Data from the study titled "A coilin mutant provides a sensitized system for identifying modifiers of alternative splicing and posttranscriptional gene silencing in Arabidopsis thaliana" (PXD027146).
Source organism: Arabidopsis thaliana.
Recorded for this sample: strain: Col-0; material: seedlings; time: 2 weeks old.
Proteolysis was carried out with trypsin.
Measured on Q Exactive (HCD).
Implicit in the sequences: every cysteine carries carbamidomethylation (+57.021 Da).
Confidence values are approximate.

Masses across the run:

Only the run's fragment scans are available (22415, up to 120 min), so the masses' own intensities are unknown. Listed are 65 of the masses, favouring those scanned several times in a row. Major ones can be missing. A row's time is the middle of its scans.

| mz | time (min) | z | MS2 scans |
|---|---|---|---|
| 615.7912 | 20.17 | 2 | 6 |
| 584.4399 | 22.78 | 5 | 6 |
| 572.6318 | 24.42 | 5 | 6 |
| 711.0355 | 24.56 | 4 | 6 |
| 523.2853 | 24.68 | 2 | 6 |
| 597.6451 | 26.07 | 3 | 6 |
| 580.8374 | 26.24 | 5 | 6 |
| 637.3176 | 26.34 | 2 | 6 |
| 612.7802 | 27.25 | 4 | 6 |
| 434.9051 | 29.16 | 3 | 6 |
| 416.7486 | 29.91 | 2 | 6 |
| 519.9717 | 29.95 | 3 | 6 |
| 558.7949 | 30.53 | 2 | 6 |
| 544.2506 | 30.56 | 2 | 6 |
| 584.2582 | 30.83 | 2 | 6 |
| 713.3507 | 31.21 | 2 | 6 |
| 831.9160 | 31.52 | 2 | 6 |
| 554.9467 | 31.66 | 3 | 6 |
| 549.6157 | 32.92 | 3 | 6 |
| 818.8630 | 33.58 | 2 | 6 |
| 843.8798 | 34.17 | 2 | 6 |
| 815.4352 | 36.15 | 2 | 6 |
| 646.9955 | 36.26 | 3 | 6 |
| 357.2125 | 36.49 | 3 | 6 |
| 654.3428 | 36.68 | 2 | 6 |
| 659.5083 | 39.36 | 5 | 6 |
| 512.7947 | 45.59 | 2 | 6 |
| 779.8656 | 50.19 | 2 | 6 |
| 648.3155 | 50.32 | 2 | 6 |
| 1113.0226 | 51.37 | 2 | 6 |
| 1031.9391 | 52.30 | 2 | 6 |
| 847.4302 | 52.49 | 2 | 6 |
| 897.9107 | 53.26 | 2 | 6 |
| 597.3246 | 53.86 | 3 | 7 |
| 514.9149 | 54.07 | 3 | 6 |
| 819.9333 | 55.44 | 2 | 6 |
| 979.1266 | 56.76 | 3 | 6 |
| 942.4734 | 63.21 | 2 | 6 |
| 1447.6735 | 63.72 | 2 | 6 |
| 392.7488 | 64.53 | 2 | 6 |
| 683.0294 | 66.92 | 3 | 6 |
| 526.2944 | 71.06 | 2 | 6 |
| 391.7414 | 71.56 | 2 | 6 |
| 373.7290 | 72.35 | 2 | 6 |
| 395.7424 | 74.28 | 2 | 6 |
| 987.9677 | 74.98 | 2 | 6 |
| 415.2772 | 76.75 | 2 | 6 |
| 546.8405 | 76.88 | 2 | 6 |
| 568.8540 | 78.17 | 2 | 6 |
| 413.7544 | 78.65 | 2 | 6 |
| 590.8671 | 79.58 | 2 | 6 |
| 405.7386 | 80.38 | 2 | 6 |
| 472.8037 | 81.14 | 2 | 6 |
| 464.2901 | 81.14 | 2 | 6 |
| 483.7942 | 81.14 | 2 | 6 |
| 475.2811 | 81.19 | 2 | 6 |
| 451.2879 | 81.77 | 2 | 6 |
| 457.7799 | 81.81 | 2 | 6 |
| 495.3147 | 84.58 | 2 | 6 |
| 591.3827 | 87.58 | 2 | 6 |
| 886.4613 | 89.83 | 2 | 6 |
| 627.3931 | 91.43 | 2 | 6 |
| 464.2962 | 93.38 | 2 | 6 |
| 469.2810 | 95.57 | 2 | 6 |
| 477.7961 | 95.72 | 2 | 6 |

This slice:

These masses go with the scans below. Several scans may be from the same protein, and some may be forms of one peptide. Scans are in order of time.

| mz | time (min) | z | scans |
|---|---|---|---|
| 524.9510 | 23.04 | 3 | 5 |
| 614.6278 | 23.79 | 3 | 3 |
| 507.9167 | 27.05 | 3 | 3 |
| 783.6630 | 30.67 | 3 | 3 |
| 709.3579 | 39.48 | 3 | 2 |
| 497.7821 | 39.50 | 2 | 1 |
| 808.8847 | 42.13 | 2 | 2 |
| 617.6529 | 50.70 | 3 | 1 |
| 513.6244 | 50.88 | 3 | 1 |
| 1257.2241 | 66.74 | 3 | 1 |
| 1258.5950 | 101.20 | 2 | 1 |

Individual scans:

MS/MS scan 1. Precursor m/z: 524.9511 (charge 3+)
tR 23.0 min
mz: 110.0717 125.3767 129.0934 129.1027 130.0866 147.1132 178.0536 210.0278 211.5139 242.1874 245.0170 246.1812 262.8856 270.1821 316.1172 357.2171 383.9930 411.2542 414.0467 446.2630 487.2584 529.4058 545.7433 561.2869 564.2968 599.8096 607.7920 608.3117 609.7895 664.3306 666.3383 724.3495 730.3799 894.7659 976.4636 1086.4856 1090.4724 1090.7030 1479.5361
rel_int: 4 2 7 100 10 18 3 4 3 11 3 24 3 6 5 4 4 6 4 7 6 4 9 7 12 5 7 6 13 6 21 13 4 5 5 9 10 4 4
First choice: KLIADNCASKEPVK (highly likely, 90%)
Protein: Sodium-dependent phosphate transport protein 1, chloroplastic (ANTR1, O82390)
Explained peaks: 147.11 [y1 +K] | 246.18 [y2 +V] | 609.79 [y11++] | 666.34 [y12++ +I] | 242.19 [b2 +KL] | 664.33 [b12++] | 129.10 [y1-H2O] | 130.09 [y1-NH3]

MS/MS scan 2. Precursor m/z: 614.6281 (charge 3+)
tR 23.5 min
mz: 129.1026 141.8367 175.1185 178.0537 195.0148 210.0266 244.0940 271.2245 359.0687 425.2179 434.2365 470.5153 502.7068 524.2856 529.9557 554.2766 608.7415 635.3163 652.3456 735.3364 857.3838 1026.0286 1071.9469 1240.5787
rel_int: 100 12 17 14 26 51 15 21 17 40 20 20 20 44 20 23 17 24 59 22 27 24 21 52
First choice: KMNEVDEESKQVSYR (almost certain, 99%)
Protein: Heat shock 70 kDa protein 6, chloroplastic (HSP70-6, Q9STW6)
Explained peaks: 175.12 [y1 +R] | 425.22 [y3 +SY] | 524.29 [y4 +V] | 652.35 [y5 +Q] | 434.24 [y7++ +SK] | 1240.58 [y10 +DEE] | 857.38 [y14++] | 635.32 [y5-NH3] | 554.28 [y9-H2O++] | 244.09 [internal-NE]

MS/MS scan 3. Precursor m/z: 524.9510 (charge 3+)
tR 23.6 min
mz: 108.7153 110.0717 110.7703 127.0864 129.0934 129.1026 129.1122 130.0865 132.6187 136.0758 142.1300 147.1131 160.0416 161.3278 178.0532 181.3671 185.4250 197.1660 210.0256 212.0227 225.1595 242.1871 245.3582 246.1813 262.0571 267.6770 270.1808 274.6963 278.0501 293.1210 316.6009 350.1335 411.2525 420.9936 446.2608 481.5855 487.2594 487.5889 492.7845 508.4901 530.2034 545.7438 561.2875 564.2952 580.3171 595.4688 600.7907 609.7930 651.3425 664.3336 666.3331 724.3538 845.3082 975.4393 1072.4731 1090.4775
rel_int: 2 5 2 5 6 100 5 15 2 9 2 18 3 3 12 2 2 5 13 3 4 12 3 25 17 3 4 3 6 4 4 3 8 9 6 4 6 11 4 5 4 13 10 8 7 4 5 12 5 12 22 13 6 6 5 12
The same precursor as scan 1. Shared peaks include scan 1's b2, b12++, y1, y2, y11++ and y12++.
First choice: KLIADNCASKEPVK (highly likely, 90%)
Protein: Sodium-dependent phosphate transport protein 1, chloroplastic (ANTR1, O82390)
Explained peaks: 147.11 [y1 +K] | 246.18 [y2 +V] | 609.79 [y11++] | 666.33 [y12++ +I] | 242.19 [b2 +KL] | 664.33 [b12++] | 129.10 [y1-H2O] | 130.09 [y1-NH3] | 600.79 [y11-H2O++] | 225.16 [b2-NH3]

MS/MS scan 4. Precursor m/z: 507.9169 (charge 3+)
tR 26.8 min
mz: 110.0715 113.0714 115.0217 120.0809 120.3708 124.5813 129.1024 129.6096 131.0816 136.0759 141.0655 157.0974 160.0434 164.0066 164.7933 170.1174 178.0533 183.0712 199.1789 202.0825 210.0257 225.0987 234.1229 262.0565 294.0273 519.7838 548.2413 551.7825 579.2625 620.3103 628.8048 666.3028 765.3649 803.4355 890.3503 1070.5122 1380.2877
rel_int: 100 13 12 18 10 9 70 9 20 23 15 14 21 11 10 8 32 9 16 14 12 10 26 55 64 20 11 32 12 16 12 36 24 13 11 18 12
First choice: HSNIPAHVSPCFR (highly likely, 95%)
Protein: Small ribosomal subunit protein uS17z (RPS11A, P16181) (or a close relative)
Explained peaks: 579.26 [y4] | 666.30 [y5 +S] | 765.36 [y6 +V] | 1070.51 [y9 +PAH] | 225.10 [b2 +HS] | 620.31 [b6] | 110.07 [imm. H] | 120.08 [imm. F]

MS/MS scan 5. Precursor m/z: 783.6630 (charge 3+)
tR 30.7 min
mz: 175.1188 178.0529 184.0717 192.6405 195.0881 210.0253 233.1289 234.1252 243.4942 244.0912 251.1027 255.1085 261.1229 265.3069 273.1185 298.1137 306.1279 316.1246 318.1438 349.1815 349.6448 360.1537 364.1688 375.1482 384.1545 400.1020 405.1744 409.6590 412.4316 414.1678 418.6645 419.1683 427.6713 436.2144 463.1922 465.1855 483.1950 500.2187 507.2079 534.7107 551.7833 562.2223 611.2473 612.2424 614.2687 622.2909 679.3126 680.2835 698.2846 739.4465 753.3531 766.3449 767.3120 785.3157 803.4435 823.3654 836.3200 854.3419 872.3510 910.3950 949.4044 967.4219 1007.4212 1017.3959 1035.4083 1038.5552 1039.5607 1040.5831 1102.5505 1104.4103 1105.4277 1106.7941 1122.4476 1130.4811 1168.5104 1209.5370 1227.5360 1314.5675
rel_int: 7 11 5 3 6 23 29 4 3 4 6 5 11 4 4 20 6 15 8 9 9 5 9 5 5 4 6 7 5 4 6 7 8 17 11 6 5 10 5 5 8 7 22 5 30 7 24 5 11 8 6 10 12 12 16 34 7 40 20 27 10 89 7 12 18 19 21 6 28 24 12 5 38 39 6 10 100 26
First choice: HGSGSGQSSSYSPYGSGSGWSSSR (almost certain, 99%)
Protein: Hornerin (HRNR, Q86YZ3, Homo sapiens), a common contaminant
Explained peaks: 175.12 [y1 +R] | 349.18 [y3 +SS] | 436.21 [y4 +S] | 622.29 [y5 +W] | 679.31 [y6 +G] | 766.34 [y7 +S] | 823.37 [y8 +G] | 910.40 [y9 +S] | 967.42 [y10 +G] | 1130.48 [y11 +Y] | 1227.54 [y12 +P] | 614.27 [y12++] | 1314.57 [y13 +S] | 195.09 [b2 +HG] | 483.20 [b6] | 611.25 [b7 +Q] | 306.13 [b7++] | 698.28 [b8 +S] | 349.64 [b8++] | 785.32 [b9 +S] | 872.35 [b10 +S] | 1035.41 [b11 +Y] | 1122.45 [b12 +S] | 949.40 [y10-H2O] | 1209.54 [y12-H2O] | 465.19 [b6-H2O] | 767.31 [b9-H2O] | 384.15 [b9-H2O++] | 854.34 [b10-H2O] | 427.67 [b10-H2O++] | 1017.40 [b11-H2O] | 1105.43 [b12-NH3] | 233.13 [internal-PY-CO] | 251.10 [internal-SY] | 255.11 [internal-SGQ-H2O] | 261.12 [internal-PY] | 273.12 [internal-SGQ] | 318.14 [internal-PYG] | 405.17 [internal-SPYG]

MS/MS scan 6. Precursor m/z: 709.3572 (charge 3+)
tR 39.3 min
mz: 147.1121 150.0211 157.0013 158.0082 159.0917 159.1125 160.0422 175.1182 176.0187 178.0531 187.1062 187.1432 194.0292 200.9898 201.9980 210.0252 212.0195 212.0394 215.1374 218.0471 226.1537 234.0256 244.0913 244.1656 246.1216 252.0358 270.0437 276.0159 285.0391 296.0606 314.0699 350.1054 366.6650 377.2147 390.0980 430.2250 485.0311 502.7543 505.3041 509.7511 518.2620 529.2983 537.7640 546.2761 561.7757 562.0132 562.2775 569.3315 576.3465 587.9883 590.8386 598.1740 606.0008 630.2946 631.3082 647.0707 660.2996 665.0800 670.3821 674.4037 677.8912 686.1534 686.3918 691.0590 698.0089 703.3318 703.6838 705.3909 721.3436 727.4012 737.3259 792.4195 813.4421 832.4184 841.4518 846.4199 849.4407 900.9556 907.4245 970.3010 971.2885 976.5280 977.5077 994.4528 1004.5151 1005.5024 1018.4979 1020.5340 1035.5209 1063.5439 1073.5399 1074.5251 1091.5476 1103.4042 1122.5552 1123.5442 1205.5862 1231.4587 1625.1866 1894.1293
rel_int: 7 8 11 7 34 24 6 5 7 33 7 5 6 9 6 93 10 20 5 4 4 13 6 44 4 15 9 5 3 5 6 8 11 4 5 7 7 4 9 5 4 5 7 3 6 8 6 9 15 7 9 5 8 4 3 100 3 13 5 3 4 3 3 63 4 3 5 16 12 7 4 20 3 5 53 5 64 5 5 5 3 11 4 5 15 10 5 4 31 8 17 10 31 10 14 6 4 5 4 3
First choice: ALRLDTGNYSWGSEATTRK (almost certain, 99%)
Protein: Small ribosomal subunit protein eS8z (RPS8A, Q93VG5)
Explained peaks: 147.11 [y1 +K] | 505.30 [y4 +TTR] | 576.35 [y5 +A] | 705.39 [y6 +E] | 792.42 [y7 +S] | 849.44 [y8 +G] | 1035.52 [y9 +W] | 518.26 [y9++] | 1122.56 [y10 +S] | 561.78 [y10++] | 569.33 [b5] | 670.38 [b6 +T] | 727.40 [b7 +G] | 841.45 [b8 +N] | 1004.52 [b9 +Y] | 502.75 [b9++] | 1091.55 [b10 +S] | 546.28 [b10++] | 832.42 [y8-NH3] | 1018.50 [y9-NH3] | 509.75 [y9-NH3++] | 1073.54 [b10-H2O] | 1074.53 [b10-NH3] | 537.76 [b10-NH3++] | 1063.54 [a10] | 703.68 [precursor-NH3+++] | 159.09 [imm. W] | 562.28 [y10++ 13C]

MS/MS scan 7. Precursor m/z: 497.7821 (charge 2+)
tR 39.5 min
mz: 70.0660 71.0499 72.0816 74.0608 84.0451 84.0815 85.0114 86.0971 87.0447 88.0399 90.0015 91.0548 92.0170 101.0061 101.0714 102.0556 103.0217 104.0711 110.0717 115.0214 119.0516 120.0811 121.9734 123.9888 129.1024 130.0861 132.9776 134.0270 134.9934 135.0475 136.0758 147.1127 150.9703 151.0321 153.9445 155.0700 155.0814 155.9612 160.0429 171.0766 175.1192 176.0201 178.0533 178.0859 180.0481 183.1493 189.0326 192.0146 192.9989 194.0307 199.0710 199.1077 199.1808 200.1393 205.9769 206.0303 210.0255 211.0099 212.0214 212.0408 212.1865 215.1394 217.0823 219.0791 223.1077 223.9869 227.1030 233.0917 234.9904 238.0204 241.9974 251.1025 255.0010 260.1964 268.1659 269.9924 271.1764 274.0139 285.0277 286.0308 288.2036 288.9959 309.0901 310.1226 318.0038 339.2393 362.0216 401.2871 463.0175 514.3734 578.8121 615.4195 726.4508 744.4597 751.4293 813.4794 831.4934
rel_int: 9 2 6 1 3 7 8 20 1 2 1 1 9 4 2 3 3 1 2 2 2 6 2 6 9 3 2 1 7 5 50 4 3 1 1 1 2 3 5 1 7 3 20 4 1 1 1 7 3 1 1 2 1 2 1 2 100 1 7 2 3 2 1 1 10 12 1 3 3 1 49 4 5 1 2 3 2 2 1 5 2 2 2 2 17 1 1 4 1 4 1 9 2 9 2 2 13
First choice: YSETLILR (almost certain, 99%)
Protein: Large ribosomal subunit protein uL2cz/uL2cy (rpl2-A, P56791)
Explained peaks: 175.12 [y1 +R] | 288.20 [y2 +L] | 401.29 [y3 +I] | 514.37 [y4 +L] | 615.42 [y5 +T] | 744.46 [y6 +E] | 831.49 [y7 +S] | 251.10 [b2 +YS] | 271.18 [y2-NH3] | 726.45 [y6-H2O] | 813.48 [y7-H2O] | 233.09 [b2-H2O] | 223.11 [a2] | 74.06 [imm. T] | 84.05 [imm. E-H2O] | 86.10 [imm. L/I] | 102.06 [imm. E] | 136.08 [imm. Y]

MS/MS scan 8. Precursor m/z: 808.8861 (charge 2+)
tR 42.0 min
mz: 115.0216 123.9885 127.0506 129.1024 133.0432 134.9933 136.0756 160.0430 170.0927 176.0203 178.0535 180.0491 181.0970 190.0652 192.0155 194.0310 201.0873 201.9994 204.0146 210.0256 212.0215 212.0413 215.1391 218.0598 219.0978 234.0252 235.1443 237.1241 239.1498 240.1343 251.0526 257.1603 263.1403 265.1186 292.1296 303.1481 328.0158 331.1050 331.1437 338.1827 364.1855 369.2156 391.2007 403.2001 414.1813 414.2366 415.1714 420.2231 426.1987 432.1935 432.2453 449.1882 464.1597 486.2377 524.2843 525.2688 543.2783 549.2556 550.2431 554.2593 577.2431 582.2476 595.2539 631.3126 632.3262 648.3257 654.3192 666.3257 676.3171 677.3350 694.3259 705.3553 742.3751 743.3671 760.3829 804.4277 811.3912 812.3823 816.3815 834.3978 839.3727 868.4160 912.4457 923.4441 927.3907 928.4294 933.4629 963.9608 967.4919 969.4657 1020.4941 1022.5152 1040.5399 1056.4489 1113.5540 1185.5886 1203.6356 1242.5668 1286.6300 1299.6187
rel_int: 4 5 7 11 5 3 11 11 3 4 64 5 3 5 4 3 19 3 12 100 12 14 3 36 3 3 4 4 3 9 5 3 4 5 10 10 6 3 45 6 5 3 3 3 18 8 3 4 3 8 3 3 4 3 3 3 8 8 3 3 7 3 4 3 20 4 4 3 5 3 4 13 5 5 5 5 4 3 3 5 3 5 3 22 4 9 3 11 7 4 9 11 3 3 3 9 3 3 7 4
First choice: CGLTYVYQKEGVEA (almost certain, 99%)
Protein: Ubiquitin-ribosomal protein eS31x fusion protein (RPS27AC, P59233)
Explained peaks: 219.10 [y2 +EA] | 632.33 [y6] | 760.38 [y7 +Q] | 923.44 [y8 +Y] | 1022.52 [y9 +V] | 1185.59 [y10 +Y] | 1286.63 [y11 +T] | 218.06 [b2 +CG] | 331.14 [b3 +L] | 432.19 [b4 +T] | 595.25 [b5 +Y] | 694.33 [b6 +V] | 1113.55 [b9 +YQK] | 1242.57 [b10 +E] | 1299.62 [b11 +G] | 201.09 [y2-H2O] | 742.38 [y7-H2O] | 743.37 [y7-NH3] | 414.18 [b4-H2O] | 577.24 [b5-H2O] | 676.32 [b6-H2O] | 839.37 [b7-H2O] | 133.04 [a1] | 190.07 [a2] | 303.15 [a3] | 666.33 [a6] | 364.19 [internal-TYV] | 391.20 [internal-VYQ] | 414.24 [internal-KEGV] | 420.22 [internal-YQK] | 554.26 [internal-YVYQ] | 136.08 [imm. Y]

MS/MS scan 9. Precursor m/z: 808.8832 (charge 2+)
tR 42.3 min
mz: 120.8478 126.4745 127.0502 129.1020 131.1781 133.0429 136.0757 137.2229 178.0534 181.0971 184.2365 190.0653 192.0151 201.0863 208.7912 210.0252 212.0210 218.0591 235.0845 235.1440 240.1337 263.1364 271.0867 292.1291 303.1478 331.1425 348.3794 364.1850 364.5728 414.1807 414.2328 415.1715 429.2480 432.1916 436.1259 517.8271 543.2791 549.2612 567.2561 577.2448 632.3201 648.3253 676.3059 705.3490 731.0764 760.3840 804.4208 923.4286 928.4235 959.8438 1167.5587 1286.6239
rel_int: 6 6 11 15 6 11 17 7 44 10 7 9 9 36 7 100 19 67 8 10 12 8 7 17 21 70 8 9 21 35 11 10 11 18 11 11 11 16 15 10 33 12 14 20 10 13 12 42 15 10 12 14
Same precursor as scan 8 and at about the same time. Recurring here: that scan's b2, b3, b4, y6, y7 and y11.
First choice: CGLTYVYQKEGVEA (highly likely, 90%)
Protein: Ubiquitin-ribosomal protein eS31x fusion protein (RPS27AC, P59233)
Explained peaks: 632.32 [y6] | 760.38 [y7 +Q] | 1286.62 [y11] | 218.06 [b2 +CG] | 331.14 [b3 +L] | 432.19 [b4 +T] | 201.09 [y2-H2O] | 1167.56 [y10-H2O] | 414.18 [b4-H2O] | 577.24 [b5-H2O] | 676.31 [b6-H2O] | 133.04 [a1] | 190.07 [a2] | 303.15 [a3] | 235.14 [internal-YV-CO] | 263.14 [internal-YV] | 292.13 [internal-YQ] | 364.19 [internal-TYV] | 414.23 [internal-KEGV] | 136.08 [imm. Y]

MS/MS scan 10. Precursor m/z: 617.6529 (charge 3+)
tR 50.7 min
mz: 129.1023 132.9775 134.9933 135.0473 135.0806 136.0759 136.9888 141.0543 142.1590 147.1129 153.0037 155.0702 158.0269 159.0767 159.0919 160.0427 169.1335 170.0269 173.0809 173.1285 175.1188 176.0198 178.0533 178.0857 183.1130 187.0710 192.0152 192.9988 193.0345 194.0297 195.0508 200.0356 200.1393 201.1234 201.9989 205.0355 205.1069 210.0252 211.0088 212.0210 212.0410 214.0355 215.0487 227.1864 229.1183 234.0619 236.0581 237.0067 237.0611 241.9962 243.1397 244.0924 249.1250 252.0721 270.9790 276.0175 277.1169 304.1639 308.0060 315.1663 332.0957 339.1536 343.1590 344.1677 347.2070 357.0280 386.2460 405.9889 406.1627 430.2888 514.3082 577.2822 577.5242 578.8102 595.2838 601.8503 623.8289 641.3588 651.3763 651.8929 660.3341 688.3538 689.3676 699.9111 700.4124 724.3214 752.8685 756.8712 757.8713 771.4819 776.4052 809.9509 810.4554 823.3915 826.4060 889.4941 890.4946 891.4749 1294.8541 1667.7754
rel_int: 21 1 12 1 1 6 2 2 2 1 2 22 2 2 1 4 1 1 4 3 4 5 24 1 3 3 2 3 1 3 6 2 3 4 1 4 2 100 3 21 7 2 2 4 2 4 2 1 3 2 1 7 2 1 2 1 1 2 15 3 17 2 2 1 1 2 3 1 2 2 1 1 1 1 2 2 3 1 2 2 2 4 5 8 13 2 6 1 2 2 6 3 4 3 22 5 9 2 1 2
First choice: AKFEELCSDLLDRVR (highly likely, 90%)
Protein: Heat shock 70 kDa protein 6, chloroplastic (HSP70-6, Q9STW6)
Explained peaks: 175.12 [y1 +R] | 430.29 [y3 +RV] | 771.48 [y6 +LLD] | 386.25 [y6++] | 623.83 [y10++] | 688.35 [y11++ +E] | 752.87 [y12++ +E] | 826.41 [y13++ +F] | 200.14 [b2 +AK] | 347.21 [b3 +F] | 183.11 [b2-NH3]

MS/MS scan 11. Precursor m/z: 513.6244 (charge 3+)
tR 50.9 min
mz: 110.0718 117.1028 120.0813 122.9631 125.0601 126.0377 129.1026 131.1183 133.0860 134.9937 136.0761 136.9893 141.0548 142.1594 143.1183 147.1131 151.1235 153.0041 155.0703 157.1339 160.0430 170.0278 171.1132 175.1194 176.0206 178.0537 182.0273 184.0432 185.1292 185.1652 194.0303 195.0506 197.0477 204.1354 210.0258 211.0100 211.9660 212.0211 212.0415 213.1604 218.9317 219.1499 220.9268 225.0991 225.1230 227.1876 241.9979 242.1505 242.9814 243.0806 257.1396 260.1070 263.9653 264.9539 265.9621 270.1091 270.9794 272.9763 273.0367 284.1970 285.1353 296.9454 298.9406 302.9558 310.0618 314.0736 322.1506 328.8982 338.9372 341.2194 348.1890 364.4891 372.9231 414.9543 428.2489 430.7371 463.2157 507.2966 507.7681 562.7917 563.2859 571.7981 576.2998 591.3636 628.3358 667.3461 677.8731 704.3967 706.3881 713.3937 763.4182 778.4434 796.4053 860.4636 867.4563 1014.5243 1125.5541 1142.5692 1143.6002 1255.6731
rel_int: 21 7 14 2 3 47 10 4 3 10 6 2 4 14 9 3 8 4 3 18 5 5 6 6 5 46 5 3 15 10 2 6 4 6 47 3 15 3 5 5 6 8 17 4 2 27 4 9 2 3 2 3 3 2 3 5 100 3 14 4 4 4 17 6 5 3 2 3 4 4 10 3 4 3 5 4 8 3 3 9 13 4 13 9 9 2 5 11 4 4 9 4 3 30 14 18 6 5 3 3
First choice: LAVLQFYKIDGSGK (almost certain, 99%)
Protein: Ubiquitin-ribosomal protein eS31x fusion protein (RPS27AC, P59233)
Explained peaks: 147.11 [y1 +K] | 204.14 [y2 +G] | 348.19 [y4 +GS] | 463.22 [y5 +D] | 576.30 [y6 +I] | 704.40 [y7 +K] | 867.46 [y8 +Y] | 1014.52 [y9 +F] | 507.77 [y9++] | 571.80 [y10++ +Q] | 1255.67 [y11 +L] | 628.34 [y11++] | 677.87 [y12++ +V] | 713.39 [y13++ +A] | 185.13 [b2 +LA] | 284.20 [b3 +V] | 129.10 [y1-H2O] | 1125.55 [y10-NH3] | 562.79 [y10-H2O++] | 563.29 [y10-NH3++] | 157.13 [a2] | 341.22 [internal-VLQ] | 120.08 [imm. F] | 136.08 [imm. Y]

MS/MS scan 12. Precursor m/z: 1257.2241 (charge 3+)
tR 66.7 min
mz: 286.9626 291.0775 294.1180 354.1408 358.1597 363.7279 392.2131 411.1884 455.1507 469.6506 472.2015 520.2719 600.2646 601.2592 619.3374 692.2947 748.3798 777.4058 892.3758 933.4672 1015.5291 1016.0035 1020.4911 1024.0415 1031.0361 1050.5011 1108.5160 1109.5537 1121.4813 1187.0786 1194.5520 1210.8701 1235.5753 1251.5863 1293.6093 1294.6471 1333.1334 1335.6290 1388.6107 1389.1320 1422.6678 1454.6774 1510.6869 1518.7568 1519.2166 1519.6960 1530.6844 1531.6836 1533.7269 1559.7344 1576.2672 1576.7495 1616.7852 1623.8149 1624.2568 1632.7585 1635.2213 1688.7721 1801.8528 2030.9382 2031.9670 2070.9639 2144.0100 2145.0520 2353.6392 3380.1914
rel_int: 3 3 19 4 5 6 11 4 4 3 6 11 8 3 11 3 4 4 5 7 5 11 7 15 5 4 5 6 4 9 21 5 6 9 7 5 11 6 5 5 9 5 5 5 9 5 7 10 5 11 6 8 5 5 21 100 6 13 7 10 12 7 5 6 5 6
First choice: QSSSYGPHGYGSGRSSSRGPYESGSGHSSGLGHQESR selected as M+3 (about even, 55%)
Protein: Hornerin (HRNR, Q86YZ3, Homo sapiens), a common contaminant, if the peptide is right
Explained peaks: 1194.55 [y11] | 1251.59 [y12 +G] | 1530.68 [y30++] | 1121.48 [b11] | 1688.77 [b34++]

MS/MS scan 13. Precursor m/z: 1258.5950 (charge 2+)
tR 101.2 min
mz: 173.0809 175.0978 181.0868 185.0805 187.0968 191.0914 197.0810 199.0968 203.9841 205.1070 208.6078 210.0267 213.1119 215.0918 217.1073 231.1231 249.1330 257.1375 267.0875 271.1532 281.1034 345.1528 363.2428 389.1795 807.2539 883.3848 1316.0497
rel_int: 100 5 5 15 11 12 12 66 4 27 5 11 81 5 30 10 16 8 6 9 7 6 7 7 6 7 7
First choice: no peptide assigned

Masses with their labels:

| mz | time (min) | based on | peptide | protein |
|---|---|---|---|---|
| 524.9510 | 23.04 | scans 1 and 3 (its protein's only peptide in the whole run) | KLIADNCASKEPVK | ANTR1 (rests on one peptide) |
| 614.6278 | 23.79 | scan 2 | KMNEVDEESKQVSYR | HSP70-6 |
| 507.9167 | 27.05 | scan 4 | HSNIPAHVSPCFR | RPS11A (or a close relative) |
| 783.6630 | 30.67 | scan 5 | HGSGSGQSSSYSPYGSGSGWSSSR | HRNR of Homo sapiens, a contaminant |
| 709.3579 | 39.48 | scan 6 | ALRLDTGNYSWGSEATTRK | RPS8A |
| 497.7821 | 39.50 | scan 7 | YSETLILR | rpl2-A |
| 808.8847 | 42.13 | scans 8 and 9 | CGLTYVYQKEGVEA | RPS27AC |
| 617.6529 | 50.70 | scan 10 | AKFEELCSDLLDRVR | HSP70-6 |
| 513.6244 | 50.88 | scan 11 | LAVLQFYKIDGSGK | RPS27AC |
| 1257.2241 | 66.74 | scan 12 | QSSSYGPHGYGSGRSSSRGPYESGSGHSSGLGHQESR selected as M+3 (uncertain) | HRNR of Homo sapiens, a contaminant, if the peptide is right |
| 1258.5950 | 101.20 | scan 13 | no label | - |

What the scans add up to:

- Scans 2 and 10: 2 peptides of Heat shock 70 kDa protein 6, chloroplastic (HSP70-6, Q9STW6). These scans cover residues 152-166 and 374-388 of its 718 residues.
- Scans 8, 9 and 11: 2 peptides of Ubiquitin-ribosomal protein eS31x fusion protein (RPS27AC, P59233). These scans cover residues 100-113 and 144-157 of its 157 residues.